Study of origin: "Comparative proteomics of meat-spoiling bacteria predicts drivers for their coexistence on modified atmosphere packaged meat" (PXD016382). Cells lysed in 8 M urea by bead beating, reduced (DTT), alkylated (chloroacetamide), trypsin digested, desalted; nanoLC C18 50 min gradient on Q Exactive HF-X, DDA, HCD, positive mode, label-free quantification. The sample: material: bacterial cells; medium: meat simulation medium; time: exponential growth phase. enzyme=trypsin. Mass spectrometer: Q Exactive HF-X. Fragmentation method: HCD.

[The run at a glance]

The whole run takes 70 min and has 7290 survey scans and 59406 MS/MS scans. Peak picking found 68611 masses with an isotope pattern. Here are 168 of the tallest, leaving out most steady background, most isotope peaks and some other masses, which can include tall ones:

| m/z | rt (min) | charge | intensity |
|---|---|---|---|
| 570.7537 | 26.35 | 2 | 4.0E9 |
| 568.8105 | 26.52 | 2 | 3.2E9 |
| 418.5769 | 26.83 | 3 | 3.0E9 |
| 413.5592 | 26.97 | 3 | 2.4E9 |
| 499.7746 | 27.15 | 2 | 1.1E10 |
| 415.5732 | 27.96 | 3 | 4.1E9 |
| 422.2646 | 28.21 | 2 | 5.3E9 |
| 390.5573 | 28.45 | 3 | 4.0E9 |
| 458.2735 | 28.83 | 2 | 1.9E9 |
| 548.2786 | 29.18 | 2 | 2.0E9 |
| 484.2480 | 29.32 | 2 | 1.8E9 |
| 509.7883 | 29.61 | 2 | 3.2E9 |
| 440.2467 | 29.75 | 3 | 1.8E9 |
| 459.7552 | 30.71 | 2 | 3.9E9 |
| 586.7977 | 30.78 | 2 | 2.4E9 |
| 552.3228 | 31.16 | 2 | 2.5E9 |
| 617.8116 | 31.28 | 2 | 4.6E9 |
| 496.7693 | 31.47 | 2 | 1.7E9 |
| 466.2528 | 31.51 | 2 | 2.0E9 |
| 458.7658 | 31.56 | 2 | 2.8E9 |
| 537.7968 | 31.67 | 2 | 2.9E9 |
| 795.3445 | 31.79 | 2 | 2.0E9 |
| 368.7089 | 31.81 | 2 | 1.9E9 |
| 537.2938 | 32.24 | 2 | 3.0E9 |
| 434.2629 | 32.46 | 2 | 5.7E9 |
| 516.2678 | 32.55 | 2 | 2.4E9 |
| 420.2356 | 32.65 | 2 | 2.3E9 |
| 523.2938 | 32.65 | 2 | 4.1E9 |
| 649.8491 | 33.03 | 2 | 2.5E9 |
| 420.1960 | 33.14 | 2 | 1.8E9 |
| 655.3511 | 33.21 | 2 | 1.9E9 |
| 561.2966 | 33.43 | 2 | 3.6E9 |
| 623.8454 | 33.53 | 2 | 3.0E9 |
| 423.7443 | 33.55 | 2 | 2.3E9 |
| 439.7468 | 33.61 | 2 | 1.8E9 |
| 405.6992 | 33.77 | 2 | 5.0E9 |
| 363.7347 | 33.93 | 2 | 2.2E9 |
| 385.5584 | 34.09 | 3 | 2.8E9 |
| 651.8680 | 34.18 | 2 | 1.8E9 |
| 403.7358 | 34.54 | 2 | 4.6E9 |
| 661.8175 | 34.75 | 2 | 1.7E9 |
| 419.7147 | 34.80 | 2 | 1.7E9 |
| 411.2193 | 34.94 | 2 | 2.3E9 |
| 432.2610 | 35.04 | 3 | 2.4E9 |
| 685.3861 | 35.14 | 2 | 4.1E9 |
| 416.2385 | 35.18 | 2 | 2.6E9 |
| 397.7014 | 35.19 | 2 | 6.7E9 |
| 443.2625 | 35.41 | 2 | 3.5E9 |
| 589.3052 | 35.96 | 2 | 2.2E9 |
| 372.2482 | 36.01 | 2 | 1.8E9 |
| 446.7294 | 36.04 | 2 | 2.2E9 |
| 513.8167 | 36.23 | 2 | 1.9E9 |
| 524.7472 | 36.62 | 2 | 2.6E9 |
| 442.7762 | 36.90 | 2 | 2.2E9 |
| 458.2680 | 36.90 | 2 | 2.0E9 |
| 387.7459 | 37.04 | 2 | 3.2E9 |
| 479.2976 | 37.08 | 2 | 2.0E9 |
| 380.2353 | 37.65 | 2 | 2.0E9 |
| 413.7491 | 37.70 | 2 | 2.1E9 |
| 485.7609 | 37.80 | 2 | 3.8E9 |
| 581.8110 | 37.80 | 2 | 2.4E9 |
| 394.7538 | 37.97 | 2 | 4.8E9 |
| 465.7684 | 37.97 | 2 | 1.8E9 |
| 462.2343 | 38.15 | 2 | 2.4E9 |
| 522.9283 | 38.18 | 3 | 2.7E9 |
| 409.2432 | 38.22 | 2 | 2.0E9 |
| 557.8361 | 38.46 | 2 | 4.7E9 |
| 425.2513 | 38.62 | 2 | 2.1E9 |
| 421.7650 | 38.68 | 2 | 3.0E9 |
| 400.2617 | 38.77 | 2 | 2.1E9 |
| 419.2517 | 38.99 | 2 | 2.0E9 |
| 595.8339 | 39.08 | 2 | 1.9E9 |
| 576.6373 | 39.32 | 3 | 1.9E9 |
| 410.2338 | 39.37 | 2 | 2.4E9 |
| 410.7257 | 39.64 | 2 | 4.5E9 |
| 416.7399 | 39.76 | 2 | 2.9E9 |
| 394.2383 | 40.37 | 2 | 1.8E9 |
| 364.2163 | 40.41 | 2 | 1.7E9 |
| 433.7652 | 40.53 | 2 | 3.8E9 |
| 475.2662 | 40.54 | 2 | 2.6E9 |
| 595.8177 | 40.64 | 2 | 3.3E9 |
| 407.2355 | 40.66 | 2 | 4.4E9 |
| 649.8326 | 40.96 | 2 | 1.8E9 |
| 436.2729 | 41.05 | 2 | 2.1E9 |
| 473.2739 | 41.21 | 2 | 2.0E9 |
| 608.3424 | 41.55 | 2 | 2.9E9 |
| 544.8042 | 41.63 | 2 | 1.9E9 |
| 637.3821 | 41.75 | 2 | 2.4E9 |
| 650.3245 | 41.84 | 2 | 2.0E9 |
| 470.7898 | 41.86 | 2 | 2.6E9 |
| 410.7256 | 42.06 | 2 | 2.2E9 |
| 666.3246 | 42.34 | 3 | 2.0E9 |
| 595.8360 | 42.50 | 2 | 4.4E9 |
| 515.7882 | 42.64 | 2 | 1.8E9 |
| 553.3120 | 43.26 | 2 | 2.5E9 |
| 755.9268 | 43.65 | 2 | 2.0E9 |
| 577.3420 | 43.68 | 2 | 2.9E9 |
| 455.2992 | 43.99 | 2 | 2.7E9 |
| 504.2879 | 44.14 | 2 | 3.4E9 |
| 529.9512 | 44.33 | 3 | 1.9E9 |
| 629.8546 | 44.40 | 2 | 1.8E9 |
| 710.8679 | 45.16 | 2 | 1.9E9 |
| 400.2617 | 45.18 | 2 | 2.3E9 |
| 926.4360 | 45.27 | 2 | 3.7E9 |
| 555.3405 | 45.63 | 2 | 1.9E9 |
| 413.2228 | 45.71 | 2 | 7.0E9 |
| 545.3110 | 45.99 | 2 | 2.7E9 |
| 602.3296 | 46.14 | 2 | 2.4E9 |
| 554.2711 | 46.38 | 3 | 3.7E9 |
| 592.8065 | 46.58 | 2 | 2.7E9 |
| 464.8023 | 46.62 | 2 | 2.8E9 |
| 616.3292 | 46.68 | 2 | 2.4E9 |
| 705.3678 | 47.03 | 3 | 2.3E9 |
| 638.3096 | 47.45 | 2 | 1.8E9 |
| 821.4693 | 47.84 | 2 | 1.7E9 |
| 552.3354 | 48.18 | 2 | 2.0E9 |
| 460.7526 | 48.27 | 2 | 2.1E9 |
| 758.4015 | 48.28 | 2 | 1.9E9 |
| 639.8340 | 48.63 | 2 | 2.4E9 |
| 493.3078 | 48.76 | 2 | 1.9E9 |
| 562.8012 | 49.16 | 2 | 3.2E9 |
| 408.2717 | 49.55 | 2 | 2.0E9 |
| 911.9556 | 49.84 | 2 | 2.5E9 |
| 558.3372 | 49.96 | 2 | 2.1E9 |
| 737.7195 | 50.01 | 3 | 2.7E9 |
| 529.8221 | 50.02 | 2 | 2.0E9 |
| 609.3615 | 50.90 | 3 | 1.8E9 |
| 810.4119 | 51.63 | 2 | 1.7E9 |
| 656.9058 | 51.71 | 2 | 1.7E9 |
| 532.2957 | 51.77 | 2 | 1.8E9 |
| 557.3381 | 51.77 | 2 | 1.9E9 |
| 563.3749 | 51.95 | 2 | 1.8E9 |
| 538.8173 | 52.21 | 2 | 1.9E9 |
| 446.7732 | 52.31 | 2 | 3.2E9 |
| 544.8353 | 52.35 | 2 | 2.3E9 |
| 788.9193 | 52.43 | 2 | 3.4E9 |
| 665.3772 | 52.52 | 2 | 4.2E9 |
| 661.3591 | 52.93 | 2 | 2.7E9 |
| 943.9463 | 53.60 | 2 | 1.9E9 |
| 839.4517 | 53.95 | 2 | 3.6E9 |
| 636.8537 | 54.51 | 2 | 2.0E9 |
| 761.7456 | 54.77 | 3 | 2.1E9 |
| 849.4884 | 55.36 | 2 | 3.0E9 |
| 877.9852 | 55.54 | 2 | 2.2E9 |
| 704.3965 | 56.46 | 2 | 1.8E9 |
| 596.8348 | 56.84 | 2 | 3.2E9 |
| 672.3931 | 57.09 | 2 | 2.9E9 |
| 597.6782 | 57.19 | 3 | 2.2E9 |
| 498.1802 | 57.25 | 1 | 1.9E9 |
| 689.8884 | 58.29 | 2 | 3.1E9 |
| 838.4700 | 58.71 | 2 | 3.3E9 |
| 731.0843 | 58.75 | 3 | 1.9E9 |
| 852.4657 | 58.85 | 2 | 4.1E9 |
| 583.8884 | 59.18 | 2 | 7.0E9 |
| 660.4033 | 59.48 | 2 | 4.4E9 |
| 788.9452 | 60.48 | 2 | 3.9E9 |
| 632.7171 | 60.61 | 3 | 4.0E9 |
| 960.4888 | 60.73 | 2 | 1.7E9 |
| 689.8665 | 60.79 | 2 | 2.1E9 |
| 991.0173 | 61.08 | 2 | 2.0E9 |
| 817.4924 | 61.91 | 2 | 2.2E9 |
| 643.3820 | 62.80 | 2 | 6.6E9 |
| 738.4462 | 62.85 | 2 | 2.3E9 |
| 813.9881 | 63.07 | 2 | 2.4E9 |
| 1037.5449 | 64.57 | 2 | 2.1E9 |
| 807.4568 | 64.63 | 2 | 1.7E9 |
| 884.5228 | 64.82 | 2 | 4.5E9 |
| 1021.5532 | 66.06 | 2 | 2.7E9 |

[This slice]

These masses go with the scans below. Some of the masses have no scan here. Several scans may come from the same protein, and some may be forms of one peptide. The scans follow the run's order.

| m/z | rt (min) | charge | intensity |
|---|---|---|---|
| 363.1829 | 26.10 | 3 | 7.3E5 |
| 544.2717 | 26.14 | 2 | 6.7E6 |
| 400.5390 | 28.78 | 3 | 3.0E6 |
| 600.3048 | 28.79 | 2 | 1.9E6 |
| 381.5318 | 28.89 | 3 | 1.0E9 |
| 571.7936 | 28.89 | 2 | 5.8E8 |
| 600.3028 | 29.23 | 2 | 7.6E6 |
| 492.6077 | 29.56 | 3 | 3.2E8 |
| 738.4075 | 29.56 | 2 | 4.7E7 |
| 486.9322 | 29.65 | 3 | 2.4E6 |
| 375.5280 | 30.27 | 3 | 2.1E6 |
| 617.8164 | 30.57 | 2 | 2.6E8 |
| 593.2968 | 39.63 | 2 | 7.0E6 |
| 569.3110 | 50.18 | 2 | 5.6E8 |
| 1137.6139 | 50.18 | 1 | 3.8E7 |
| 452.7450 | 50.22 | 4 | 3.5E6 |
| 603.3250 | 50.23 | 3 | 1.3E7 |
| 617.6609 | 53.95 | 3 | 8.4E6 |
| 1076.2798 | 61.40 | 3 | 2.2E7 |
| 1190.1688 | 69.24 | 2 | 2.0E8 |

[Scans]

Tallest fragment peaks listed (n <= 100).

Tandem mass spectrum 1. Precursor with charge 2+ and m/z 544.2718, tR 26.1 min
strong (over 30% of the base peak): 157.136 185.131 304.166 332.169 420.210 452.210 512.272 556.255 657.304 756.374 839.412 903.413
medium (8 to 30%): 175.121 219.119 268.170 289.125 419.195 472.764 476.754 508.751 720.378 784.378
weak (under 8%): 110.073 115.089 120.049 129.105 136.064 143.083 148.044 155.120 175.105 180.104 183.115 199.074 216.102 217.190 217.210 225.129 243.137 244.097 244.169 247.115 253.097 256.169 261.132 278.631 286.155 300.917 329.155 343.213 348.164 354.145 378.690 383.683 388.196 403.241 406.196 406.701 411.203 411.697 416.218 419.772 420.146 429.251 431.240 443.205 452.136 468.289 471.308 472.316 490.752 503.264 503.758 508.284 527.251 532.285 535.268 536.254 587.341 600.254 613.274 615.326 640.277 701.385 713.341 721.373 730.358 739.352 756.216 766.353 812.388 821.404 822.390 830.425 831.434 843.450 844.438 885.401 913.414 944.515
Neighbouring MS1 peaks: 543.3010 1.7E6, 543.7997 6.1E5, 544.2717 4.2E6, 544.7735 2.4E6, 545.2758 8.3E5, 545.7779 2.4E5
Sequences that fit:
1) AIM[+15.9949]VTHDER, 0.99
Matched peaks:
  157.136 a2+
  304.166 y2+
  657.304 y5+
  452.210 y7++
  756.374 y6+
  332.169 b3+
  839.412 y7-CH4SO+
  185.131 b2+
  903.413 y7+
  512.272 prec-CH4SO++
  420.210 y7-CH4SO++
  556.255 y4+
  175.121 y1+
  419.195 y3+
  219.119 M[+15.9949]V-CO internal
  508.751 y8++
  784.378 b7+
  268.170 b3-CH4SO+
  720.378 b7-CH4SO+
  476.754 y8-CH4SO++
  247.115 M[+15.9949]V internal
  329.155 y5++
  378.690 y6++
  261.132 IM[+15.9949] internal
  431.240 b4+
  354.145 THD internal
  535.268 prec-H2O++
  532.285 b5+
  348.164 M[+15.9949]VT internal
  443.205 y7-H2O++
  640.277 y5-NH3+
  468.289 b5-CH4SO+
  278.631 y4++
  885.401 y7-H2O+
  913.414 b8+
  383.683 b7-H2O++
  739.352 y6-NH3+
  110.073 H immonium
  253.097 HD internal
  403.241 a4+
  286.155 y2-H2O+

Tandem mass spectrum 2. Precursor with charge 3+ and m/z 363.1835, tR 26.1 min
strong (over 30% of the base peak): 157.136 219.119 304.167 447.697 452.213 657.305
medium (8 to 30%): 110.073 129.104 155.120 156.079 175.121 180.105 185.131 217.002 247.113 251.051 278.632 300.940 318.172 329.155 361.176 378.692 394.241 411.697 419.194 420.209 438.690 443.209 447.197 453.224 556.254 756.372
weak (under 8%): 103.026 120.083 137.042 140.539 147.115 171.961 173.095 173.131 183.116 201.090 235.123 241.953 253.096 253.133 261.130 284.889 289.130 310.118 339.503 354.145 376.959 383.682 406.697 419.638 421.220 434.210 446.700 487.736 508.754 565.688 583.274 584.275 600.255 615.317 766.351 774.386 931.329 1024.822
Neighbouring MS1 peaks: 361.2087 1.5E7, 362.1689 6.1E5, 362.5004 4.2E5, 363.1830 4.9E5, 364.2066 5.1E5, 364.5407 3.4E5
Same neutral mass as scan 1, in a different charge state and at about the same time. The peaks in common include that scan's y4+, y4++, y5+, y5++, y6+, y6++, y7++ and y8++.
Sequences that fit:
1) AIM[+15.9949]VTHDER, 0.99
Matched peaks:
  157.136 a2+
  304.167 y2+
  657.305 y5+
  452.213 y7++
  219.119 M[+15.9949]V-CO internal
  110.073 H immonium
  420.209 y7-CH4SO++
  329.155 y5++
  556.254 y4+
  419.194 y3+
  185.131 b2+
  175.121 y1+
  278.632 y4++
  756.372 y6+
  247.113 M[+15.9949]V internal
  378.692 y6++
  443.209 y7-H2O++
  261.130 IM[+15.9949] internal
  339.503 y8+++
  383.682 b7-H2O++
  508.754 y8++
  253.096 HD internal
  354.145 THD internal

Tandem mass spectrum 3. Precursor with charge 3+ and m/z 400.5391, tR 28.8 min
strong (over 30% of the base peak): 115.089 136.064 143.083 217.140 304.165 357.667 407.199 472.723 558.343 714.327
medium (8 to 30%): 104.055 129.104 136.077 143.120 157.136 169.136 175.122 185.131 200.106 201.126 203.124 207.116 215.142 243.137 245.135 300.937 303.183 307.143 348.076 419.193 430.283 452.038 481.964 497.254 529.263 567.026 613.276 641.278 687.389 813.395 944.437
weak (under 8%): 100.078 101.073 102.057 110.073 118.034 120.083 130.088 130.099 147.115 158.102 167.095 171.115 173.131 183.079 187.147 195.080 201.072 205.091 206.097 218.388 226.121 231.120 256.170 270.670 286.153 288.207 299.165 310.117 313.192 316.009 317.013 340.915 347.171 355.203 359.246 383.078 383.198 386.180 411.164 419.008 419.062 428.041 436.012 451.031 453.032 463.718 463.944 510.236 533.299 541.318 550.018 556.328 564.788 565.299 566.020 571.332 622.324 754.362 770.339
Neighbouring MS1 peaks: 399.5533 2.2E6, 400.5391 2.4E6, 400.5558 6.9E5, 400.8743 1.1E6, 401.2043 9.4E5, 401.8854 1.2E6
Relative to scan 1, this peptide measures about 112.07 Da heavier. Recurring here: scan 1's y1+, y2+ and y3+. Moved by the same mass, divided by the ion's charge: that scan's y8++ to 564.788 (y9++ here).
Sequences that fit:
1) AAIMVTH[+57.0215]DER, 0.90
Matched peaks:
  472.723 y7++
  304.165 y2+
  115.089 a2+
  714.327 y5+
  407.199 y6++
  357.667 y5++
  143.083 b2+
  813.395 y6+
  175.122 y1+
  307.143 y4++
  613.276 y4+
  944.437 y7+
  529.263 y8++
  419.193 y3+
  104.055 M immonium
  110.073 H immonium
  256.170 b3+
  286.153 y2-H2O+
  564.788 y9++
  463.718 y7-H2O++
  102.057 E immonium
  510.236 VTH[+57.0215]D internal

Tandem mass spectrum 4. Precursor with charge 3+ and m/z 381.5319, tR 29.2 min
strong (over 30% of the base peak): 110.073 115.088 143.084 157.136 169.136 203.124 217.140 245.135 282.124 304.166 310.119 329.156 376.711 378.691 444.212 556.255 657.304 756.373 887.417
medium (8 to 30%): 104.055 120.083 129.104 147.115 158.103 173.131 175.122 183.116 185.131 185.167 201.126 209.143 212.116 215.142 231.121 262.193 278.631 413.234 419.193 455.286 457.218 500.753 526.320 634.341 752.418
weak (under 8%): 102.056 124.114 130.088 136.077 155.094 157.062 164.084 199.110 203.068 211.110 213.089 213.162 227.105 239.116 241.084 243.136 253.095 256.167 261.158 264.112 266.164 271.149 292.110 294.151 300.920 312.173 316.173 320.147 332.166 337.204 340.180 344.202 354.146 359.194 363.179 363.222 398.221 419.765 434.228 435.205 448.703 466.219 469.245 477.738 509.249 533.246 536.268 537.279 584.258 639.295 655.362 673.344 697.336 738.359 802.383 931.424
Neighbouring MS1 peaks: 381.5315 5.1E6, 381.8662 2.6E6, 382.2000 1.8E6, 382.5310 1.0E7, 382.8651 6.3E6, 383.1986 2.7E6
Relative to scan 3, this peptide measures about 57.02 Da lighter. Recurring here: that scan's b2+, b3+, y1+, y2+ and y3+. Moved by the same mass, divided by the ion's charge: scan 3's y4+ to 556.255, y4++ to 278.631, y5+ to 657.304, y5++ to 329.156, y6+ to 756.373.
Sequences that fit:
1) AAIMVTHDER, 0.99
Matched peaks:
  657.304 y5+
  115.088 a2+
  304.166 y2+
  444.212 y7++
  756.373 y6+
  217.140 IM-CO internal
  203.124 MV-CO internal
  110.073 H immonium
  329.156 y5++
  143.084 b2+
  157.136 AI-CO internal
  378.691 y6++
  556.255 y4+
  245.135 IM internal
  887.417 y7+
  278.631 y4++
  175.122 y1+
  104.055 M immonium
  419.193 y3+
  183.116 VT-H2O internal
  185.131 AI internal
  231.121 MV internal
  500.753 y8++
  201.126 VT internal
  173.131 VT-CO internal
  354.146 THD internal
  316.173 AIM internal
  435.205 y7-H2O++
  239.116 TH internal
  536.268 y9++
  253.095 HD internal
  102.056 E immonium
  256.167 b3+
  332.166 MVT internal
  320.147 y5-H2O++
  344.202 IMV internal
  639.295 y5-H2O+
  738.359 y6-H2O+

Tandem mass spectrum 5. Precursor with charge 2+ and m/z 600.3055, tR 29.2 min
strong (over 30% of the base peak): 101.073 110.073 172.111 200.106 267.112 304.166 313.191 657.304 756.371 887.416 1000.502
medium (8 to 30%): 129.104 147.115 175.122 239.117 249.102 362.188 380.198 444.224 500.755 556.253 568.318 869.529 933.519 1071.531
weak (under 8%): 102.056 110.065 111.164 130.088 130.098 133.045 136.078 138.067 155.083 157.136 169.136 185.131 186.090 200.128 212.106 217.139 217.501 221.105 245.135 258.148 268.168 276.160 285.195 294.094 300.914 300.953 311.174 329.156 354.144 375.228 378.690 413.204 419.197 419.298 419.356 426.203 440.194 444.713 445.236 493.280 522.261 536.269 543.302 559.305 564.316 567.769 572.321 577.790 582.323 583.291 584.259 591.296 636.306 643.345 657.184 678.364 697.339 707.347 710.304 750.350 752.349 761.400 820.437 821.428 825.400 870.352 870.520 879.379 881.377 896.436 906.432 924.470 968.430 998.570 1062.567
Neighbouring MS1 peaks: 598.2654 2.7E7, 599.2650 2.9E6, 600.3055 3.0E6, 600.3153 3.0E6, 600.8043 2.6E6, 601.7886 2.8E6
The same neutral mass as scan 3, in a different charge state and at about the same time. A modification may sit on another residue here, which would move the fragments between the two sites. The peaks in common include scan 3's y1+, y2+ and y3+.
Sequences that fit:
1) [+57.0215]-AAIMVTHDER, 0.75
Matched peaks:
  200.106 b2+
  172.111 a2+
  887.416 y7+
  1000.502 y8+
  110.073 H immonium
  313.191 b3+
  304.166 y2+
  657.304 y5+
  101.073 a1+
  756.371 y6+
  175.122 y1+
  239.117 TH internal
  500.755 y8++
  1071.531 y9+
  556.253 y4+
  536.269 y9++
  419.197 y3+
  896.436 b8+
  245.135 IM internal
  217.139 IM-CO internal
  591.296 prec-H2O++
  285.195 a3+
  221.105 TH-H2O internal
  102.056 E immonium
  378.690 y6++
  157.136 AI-CO internal
  185.131 AI internal
  354.144 THD internal
  543.302 b5+
  329.156 y5++

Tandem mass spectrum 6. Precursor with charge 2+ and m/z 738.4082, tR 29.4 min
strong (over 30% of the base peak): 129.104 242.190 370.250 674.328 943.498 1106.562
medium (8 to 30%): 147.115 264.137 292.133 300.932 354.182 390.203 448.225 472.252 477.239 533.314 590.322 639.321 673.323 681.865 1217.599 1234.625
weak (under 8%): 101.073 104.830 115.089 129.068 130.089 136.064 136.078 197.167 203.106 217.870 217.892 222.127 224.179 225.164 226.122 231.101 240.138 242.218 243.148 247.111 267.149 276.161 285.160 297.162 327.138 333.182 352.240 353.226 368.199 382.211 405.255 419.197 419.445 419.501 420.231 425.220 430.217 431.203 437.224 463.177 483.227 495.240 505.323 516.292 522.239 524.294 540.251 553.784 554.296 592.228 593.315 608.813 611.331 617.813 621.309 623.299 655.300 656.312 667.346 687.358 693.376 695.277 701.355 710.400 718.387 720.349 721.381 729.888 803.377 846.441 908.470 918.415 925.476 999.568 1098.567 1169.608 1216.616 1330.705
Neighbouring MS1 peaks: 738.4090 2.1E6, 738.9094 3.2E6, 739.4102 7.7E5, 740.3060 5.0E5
Sequences that fit:
1) LKQYPQQLSGGEK, 0.99
Matched peaks:
  129.104 y1-H2O+
  943.498 y9+
  242.190 b2+
  370.250 b3+
  1106.562 y10+
  1234.625 y11+
  533.314 b4+
  681.865 y12++
  477.239 y5+
  1217.599 y11-NH3+
  292.133 QY internal
  472.252 y9++
  264.137 QY-CO internal
  147.115 y1+
  590.322 y6+
  390.203 y4+
  354.182 PQQ internal
  352.240 b3-H2O+
  729.888 prec-NH3++
  718.387 y7+
  226.122 PQ internal
  608.813 y11-H2O++
  505.323 a4+
  846.441 y8+
  420.231 KQY internal
  130.089 y1-NH3+
  516.292 b4-NH3+
  101.073 Q immonium
  333.182 y3+
  225.164 b2-NH3+
  353.226 b3-NH3+
  999.568 b8+
  136.078 Y immonium
  276.161 y2+
  1216.616 y11-H2O+
  701.355 y7-NH3+
  553.784 y10++
  224.179 b2-H2O+
  925.476 y9-H2O+
  617.813 y11++

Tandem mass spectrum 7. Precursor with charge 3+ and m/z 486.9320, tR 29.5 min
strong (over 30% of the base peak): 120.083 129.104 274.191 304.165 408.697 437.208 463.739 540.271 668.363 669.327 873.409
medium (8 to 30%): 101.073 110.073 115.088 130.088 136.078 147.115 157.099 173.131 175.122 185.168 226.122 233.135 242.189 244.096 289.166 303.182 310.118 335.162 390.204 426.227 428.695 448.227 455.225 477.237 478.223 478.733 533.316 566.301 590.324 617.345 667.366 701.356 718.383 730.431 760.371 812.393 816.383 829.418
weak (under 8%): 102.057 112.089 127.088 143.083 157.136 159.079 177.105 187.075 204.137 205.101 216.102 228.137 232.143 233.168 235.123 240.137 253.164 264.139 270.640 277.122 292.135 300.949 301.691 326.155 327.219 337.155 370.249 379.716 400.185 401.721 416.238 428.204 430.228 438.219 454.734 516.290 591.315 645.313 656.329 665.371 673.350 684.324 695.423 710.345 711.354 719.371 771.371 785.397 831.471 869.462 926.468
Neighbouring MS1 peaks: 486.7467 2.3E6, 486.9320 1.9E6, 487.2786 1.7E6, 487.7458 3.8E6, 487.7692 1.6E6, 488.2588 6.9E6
Sequences that fit:
1) LKQYPQ[-17.0265]QLSGGEK, 0.50
2) LKQYPQQ[-17.0265]LSGGEK, 0.25
Matched peaks for the leading candidate:
  129.104 y1-H2O+
  463.739 y9++
  477.237 y5+
  426.227 b7-H2O++
  701.356 y7-NH3+
  590.324 y6+
  147.115 y1+
  455.225 y9-NH3++
  718.383 y7+
  136.078 Y immonium
  812.393 y8-NH3+
  829.418 y8+
  533.316 b4+
  244.096 GGE internal
  390.204 y4+
  101.073 Q immonium
  130.088 y1-NH3+
  242.189 b2+
  673.350 y12++
  370.249 b3+
  516.290 b4-NH3+
  102.057 E immonium
  926.468 y9+
  869.462 b7+
  337.155 PQ[-17.0265]Q internal
  454.734 y9-H2O++

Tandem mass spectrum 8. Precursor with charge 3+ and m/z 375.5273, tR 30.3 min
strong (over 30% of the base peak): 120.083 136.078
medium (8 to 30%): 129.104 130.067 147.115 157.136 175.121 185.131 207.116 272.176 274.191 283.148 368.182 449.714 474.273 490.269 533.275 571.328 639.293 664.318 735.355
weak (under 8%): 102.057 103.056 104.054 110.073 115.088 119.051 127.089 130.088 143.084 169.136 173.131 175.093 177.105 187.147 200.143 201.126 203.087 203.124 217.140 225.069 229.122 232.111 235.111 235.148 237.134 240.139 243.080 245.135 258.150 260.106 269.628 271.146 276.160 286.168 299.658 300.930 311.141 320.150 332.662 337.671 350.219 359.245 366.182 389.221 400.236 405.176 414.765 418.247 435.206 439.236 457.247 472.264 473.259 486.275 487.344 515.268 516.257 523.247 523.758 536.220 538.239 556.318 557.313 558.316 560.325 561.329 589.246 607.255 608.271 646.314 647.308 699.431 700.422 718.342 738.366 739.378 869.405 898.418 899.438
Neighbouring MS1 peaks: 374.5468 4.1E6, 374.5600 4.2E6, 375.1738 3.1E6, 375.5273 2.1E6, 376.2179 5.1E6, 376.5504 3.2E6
Sequences that fit:
1) AAIMVTHD[-18.0106]ER, 0.25
2) AAIMVTHDE[-18.0106]R, 0.10
Matched peaks for the leading candidate:
  175.121 y1+
  639.293 y5+
  115.088 a2+
  738.366 y6+
  104.054 M immonium
  320.150 y5++
  435.206 y7++
  311.141 y5-H2O++
  538.239 y4+
  143.084 b2+
  869.405 y7+
  269.628 y4++
  102.057 E immonium
  110.073 H immonium

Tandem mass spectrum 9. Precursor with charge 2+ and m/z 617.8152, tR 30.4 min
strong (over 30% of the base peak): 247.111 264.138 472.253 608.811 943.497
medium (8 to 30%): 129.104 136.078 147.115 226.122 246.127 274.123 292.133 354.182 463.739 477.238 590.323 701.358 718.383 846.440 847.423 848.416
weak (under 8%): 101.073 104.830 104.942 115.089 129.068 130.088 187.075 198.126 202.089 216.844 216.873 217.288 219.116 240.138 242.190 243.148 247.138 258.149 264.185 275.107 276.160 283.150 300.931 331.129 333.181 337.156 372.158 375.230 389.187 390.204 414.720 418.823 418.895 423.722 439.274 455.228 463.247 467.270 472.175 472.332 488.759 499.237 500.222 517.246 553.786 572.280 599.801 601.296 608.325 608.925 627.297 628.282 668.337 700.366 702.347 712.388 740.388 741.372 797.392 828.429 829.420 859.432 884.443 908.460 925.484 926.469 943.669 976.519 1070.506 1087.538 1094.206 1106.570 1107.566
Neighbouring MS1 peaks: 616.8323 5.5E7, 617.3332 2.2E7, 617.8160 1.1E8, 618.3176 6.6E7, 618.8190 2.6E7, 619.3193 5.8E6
Compared with scan 6, this peptide measures about 241.19 Da lighter. Shared peaks include that scan's y5+, y6+, y7+, y8+, y9+, y9++, y10+ and y10++. Shifted by that mass: that scan's b4+ to 292.133 (b2+ here).
Sequences that fit:
1) QYPQQLSGGEK, 0.99
Matched peaks:
  943.497 y9+
  472.253 y9++
  264.138 a2+
  608.811 prec-H2O++
  129.104 y1-H2O+
  718.383 y7+
  463.739 y9-NH3++
  274.123 b2-H2O+
  477.238 y5+
  226.122 PQ internal
  590.323 y6+
  292.133 b2+
  354.182 PQQ internal
  846.440 y8+
  136.078 Y immonium
  147.115 y1+
  701.358 y7-NH3+
  390.204 y4+
  829.420 y8-NH3+
  467.270 PQQL internal
  553.786 y10++
  101.073 a1+
  258.149 y2-H2O+
  198.126 PQ-CO internal
  275.107 b2-NH3+
  130.088 y1-NH3+
  276.160 y2+
  389.187 b3+
  333.181 y3+
  926.469 y9-NH3+
  1070.506 b10-H2O+
  828.429 y8-H2O+
  414.720 y8-H2O++
  628.282 b5-NH3+
  741.372 b6-NH3+
  925.484 y9-H2O+
  627.297 b5-H2O+
  331.129 SGGE internal
  700.366 y7-H2O+
  517.246 b4+
  463.247 y9-H2O++
  500.222 b4-NH3+
  423.722 y8++
  372.158 b3-NH3+
  187.075 GE internal
  740.388 b6-H2O+
  499.237 b4-H2O+
  1106.570 y10+
  884.443 b8-H2O+

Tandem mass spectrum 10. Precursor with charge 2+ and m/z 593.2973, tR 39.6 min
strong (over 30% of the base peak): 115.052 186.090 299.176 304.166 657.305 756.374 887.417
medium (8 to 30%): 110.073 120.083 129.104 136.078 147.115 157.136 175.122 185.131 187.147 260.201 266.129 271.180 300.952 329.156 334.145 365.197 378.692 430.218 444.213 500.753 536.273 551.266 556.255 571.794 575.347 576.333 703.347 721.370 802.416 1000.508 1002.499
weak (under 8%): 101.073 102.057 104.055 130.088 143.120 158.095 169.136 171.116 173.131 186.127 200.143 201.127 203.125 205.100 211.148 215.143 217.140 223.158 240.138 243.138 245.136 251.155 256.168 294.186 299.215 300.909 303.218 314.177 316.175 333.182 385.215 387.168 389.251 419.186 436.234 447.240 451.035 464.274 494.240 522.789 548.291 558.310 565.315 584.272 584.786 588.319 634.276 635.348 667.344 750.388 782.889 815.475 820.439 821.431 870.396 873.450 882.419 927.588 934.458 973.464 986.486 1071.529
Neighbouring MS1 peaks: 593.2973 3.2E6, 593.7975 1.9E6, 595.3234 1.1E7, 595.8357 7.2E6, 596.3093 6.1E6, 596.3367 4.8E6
Compared with scan 4, this peptide measures about 43.01 Da heavier. Recurring here: that scan's y5+, y5++, y6+, y6++, y7+, y7++, y8++ and y9++. Moved by the same mass: scan 4's b2+ to 186.090, b3+ to 299.176.
Sequences that fit:
1) [+43.0058]-AAIMVTHDER, 0.90
Matched peaks:
  887.417 y7+
  186.090 b2+
  299.176 b3+
  756.374 y6+
  657.305 y5+
  304.166 y2+
  115.052 b1+
  271.180 a3+
  157.136 AI-CO internal
  175.122 y1+
  430.218 b4+
  444.213 y7++
  556.255 y4+
  500.753 y8++
  1000.508 y8+
  110.073 H immonium
  185.131 AI internal
  536.273 y9++
  378.692 y6++
  329.156 y5++
  217.140 IM-CO internal
  158.095 a2+
  104.055 M immonium
  245.136 IM internal
  882.419 b8+
  870.396 y7-NH3+
  1071.529 y9+
  584.786 prec-NH3++
  173.131 VT-CO internal
  102.057 E immonium
  201.127 VT internal
  316.175 AIM internal

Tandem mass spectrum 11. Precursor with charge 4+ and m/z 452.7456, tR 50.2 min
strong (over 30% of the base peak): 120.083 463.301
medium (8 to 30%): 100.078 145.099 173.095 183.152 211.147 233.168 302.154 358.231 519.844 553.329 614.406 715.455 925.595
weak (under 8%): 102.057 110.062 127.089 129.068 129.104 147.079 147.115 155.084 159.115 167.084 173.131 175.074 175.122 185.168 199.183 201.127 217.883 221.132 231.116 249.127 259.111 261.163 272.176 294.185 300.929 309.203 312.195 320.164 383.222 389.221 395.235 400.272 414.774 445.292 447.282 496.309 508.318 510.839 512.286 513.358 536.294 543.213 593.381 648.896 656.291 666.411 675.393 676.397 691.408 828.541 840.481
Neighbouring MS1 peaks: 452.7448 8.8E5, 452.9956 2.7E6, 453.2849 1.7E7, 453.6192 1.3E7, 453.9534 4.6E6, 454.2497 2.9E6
Sequences that fit:
1) SSVDSHELLSSLGLAHR, 0.90
Matched peaks:
  553.329 y5+
  147.079 a2+
  383.222 y3+
  175.074 b2+
  175.122 y1+
  102.057 E immonium
  496.309 y4+
  840.481 y8+
  666.411 y6+
Likely co-fragmented peptide: ATFLPLTTIKPR, charge 3, m/z 453.29; its peaks: b2+ 173.095, y2+ 272.176, b3+ 320.164, y3+ 400.272, y4+ 513.358, y5+ 614.406, y6+ 715.455, y7+ 828.541, y8+ 925.595

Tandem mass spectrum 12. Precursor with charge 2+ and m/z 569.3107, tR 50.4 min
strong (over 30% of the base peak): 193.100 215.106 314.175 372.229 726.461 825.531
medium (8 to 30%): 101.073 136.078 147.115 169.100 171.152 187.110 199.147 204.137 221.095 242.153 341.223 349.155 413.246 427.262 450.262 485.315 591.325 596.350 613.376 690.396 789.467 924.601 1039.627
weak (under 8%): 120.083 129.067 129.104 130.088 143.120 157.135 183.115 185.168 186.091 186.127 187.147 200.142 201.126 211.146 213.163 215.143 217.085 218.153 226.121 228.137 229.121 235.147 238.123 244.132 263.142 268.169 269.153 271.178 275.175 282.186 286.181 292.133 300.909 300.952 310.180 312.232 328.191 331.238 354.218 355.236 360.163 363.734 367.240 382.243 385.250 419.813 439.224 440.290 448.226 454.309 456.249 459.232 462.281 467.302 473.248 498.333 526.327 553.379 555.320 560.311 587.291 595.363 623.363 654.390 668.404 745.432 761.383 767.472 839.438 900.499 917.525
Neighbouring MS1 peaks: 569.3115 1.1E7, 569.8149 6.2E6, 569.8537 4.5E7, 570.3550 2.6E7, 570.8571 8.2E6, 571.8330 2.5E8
Sequences that fit:
1) GYQVVEMLAK, 0.99
Matched peaks:
  193.100 a2+
  101.073 Q immonium
  690.396 y6+
  136.078 Y immonium
  789.467 y7+
  221.095 b2+
  450.262 y8-H2O++
  349.155 b3+
  591.325 y5+
  147.115 y1+
  129.104 y1-H2O+
  462.281 y4+
  218.153 y2+
  328.191 VVE internal
  917.525 y8+
  900.499 y8-NH3+
  331.238 y3+
  360.163 VEM internal
  130.088 y1-NH3+
  200.142 y2-H2O+
  473.248 VEML internal
  448.226 b4+
  459.232 VVEM internal
  201.126 y2-NH3+
  456.249 QVVE internal
  310.180 VVE-H2O internal
Likely co-fragmented peptide: VDVVLQLPAGK, charge 2, m/z 569.85; its peaks: y2+ 204.137, b2+ 215.106, y3+ 275.175, b3+ 314.175, y4+ 372.229, b4+ 413.246, y5+ 485.315, b5+ 526.327, y6+ 613.376, b6+ 654.390, y7+ 726.461, b7+ 767.472, y8+ 825.531, y9+ 924.601, y10+ 1039.627

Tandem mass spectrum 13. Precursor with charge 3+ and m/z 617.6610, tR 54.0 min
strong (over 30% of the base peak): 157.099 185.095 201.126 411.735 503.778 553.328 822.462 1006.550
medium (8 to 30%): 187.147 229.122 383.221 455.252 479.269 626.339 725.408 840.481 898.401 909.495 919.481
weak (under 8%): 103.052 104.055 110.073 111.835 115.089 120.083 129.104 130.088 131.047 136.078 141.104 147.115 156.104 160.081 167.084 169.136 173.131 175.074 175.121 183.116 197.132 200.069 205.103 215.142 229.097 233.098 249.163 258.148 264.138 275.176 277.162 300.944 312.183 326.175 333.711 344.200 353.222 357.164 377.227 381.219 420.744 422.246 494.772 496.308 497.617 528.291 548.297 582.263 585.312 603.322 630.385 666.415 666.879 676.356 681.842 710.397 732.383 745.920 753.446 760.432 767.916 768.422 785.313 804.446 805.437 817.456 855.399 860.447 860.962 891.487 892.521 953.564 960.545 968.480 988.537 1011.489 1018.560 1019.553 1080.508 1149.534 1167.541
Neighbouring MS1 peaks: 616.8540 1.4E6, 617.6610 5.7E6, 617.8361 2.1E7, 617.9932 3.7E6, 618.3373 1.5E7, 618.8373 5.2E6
Compared with scan 11, the neutral mass is about 43.01 Da heavier. Recurring here: that scan's y1+, y3+, y4+, y5+, y6+ and y8+.
Sequences that fit:
1) [+43.0058]-SSVDSHELLSSLGLAHR, 0.85
Matched peaks:
  822.462 y8-H2O+
  411.735 y8-H2O++
  553.328 y5+
  840.481 y8+
  898.401 b8+
  383.221 y3+
  753.446 y7+
  666.415 y6+
  785.313 b7+
  496.308 y4+
  175.121 y1+
  200.069 b2-H2O+
  768.422 y14++ iso1
  1011.489 b9+
  333.711 y6++
  312.183 y2+
  767.916 y14++
  860.962 y16++
  953.564 y9+
  131.047 b1+
  420.744 y8++
  258.148 SLG internal
  377.227 y7++
  1167.541 b11-H2O+
  110.073 H immonium
  817.456 y15++
  710.397 y13++
  103.052 a1+
  1080.508 b10-H2O+
  666.879 y12++

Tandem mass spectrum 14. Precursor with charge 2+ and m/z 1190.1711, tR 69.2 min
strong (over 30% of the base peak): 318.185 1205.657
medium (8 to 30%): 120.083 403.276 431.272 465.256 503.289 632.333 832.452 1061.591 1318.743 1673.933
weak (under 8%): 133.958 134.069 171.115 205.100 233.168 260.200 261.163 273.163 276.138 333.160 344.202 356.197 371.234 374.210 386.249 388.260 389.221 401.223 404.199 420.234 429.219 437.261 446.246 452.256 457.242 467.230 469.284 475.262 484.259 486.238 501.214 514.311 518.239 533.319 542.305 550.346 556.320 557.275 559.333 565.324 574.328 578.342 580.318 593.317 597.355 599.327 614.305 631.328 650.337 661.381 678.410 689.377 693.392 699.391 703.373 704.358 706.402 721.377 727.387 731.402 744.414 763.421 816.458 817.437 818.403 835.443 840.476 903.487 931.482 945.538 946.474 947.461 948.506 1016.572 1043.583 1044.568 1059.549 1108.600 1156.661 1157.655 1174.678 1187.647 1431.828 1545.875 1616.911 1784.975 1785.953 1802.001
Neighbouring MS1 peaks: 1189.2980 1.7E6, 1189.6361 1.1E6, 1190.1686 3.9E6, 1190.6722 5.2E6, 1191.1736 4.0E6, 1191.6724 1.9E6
Sequences that fit:
1) IGFIFQGANLIPYLTVEDQLK, 0.99
Matched peaks:
  1205.657 y10+
  318.185 b3+
  1318.743 y11+
  120.083 F immonium
  1061.591 b10+
  832.452 y7+
  403.276 a4+
  632.333 y5+
  465.256 GFIF internal
  1673.933 y15+
  503.289 y4+
  431.272 b4+
  931.482 b9-NH3+
  948.506 b9+
  1044.568 b10-NH3+
  1545.875 y13+
  706.402 b6+
  1174.678 b11+
  731.402 y6+
  945.538 y8+
  1431.828 y12+
  276.138 FQ internal
  233.168 FI-CO internal
  550.346 a5+
  261.163 FI internal
  578.342 b5+
  388.260 y3+
  389.221 IFQ internal
  446.246 IFQG internal
  356.197 GANL internal
  1616.911 y14+
  1157.655 b11-NH3+
  1187.647 y10-H2O+
  703.373 PYLTVE internal
  678.410 a6+
  333.160 FQG internal
  1784.975 y16-NH3+
  374.210 IPY internal
  1108.600 y9+
  475.262 PYLT internal
  763.421 b7+
  689.377 b6-NH3+
  404.199 FQGA internal
  260.200 y2+
  1043.583 b10-H2O+
  816.458 b8-H2O+
  1802.001 y16+
  205.100 GF internal
  817.437 b8-NH3+
  371.234 y3-NH3+
  574.328 PYLTV internal
  171.115 b2+
  1156.661 b11-H2O+

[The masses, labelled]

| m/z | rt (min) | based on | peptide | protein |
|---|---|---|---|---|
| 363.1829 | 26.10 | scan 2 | AIM[+15.9949]VTHDER | ABC transporter ATP-binding protein (A0A1D2KCC4) |
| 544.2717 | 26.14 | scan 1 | AIM[+15.9949]VTHDER | ABC transporter ATP-binding protein (A0A1D2KCC4) |
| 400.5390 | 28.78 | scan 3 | AAIMVTH[+57.0215]DER | ABC transporter ATP-binding protein (A0A1D2KCC4) |
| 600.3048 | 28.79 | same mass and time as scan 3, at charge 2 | AAIMVTH[+57.0215]DER | ABC transporter ATP-binding protein (A0A1D2KCC4) |
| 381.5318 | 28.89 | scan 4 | AAIMVTHDER | ABC transporter ATP-binding protein (A0A1D2KCC4) |
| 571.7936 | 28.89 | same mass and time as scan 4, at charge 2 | AAIMVTHDER | ABC transporter ATP-binding protein (A0A1D2KCC4) |
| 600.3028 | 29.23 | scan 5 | [+57.0215]-AAIMVTHDER (uncertain) | ABC transporter ATP-binding protein (A0A1D2KCC4), if the peptide is right |
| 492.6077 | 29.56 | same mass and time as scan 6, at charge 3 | LKQYPQQLSGGEK | ABC transporter ATP-binding protein (A0A1D2KCC4) |
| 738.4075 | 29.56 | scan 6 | LKQYPQQLSGGEK | ABC transporter ATP-binding protein (A0A1D2KCC4) |
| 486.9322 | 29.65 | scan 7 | LKQYPQ[-17.0265]QLSGGEK (only a guess) | ABC transporter ATP-binding protein (A0A1D2KCC4), if the peptide is right |
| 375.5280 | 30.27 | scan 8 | AAIMVTHD[-18.0106]ER (only a guess) | ABC transporter ATP-binding protein (A0A1D2KCC4), if the peptide is right |
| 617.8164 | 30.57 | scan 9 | QYPQQLSGGEK | ABC transporter ATP-binding protein (A0A1D2KCC4) |
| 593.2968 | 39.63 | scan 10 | [+43.0058]-AAIMVTHDER | ABC transporter ATP-binding protein (A0A1D2KCC4) |
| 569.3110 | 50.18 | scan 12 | GYQVVEMLAK | ABC transporter ATP-binding protein (A0A1D2KCC4) |
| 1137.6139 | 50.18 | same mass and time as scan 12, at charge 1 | GYQVVEMLAK | ABC transporter ATP-binding protein (A0A1D2KCC4) |
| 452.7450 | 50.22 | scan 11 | SSVDSHELLSSLGLAHR | ABC transporter ATP-binding protein (A0A1D2KCC4) |
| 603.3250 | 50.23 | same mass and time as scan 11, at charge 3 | SSVDSHELLSSLGLAHR | ABC transporter ATP-binding protein (A0A1D2KCC4) |
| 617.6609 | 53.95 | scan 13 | [+43.0058]-SSVDSHELLSSLGLAHR | ABC transporter ATP-binding protein (A0A1D2KCC4) |
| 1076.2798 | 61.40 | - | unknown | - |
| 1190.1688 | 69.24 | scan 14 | IGFIFQGANLIPYLTVEDQLK | ABC transporter ATP-binding protein (A0A1D2KCC4) |

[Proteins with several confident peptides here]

- Scans 1, 2, 3, 4, 6, 9, 10, 11, 12, 13 and 14: 7 peptides of ABC transporter ATP-binding protein (BTBSAS_10224, A0A1D2KCC4). These scans cover residues 88-108, 118-147, 177-186 and 194-203 of its 230 residues. Scans 5, 7 and 8 may belong here too.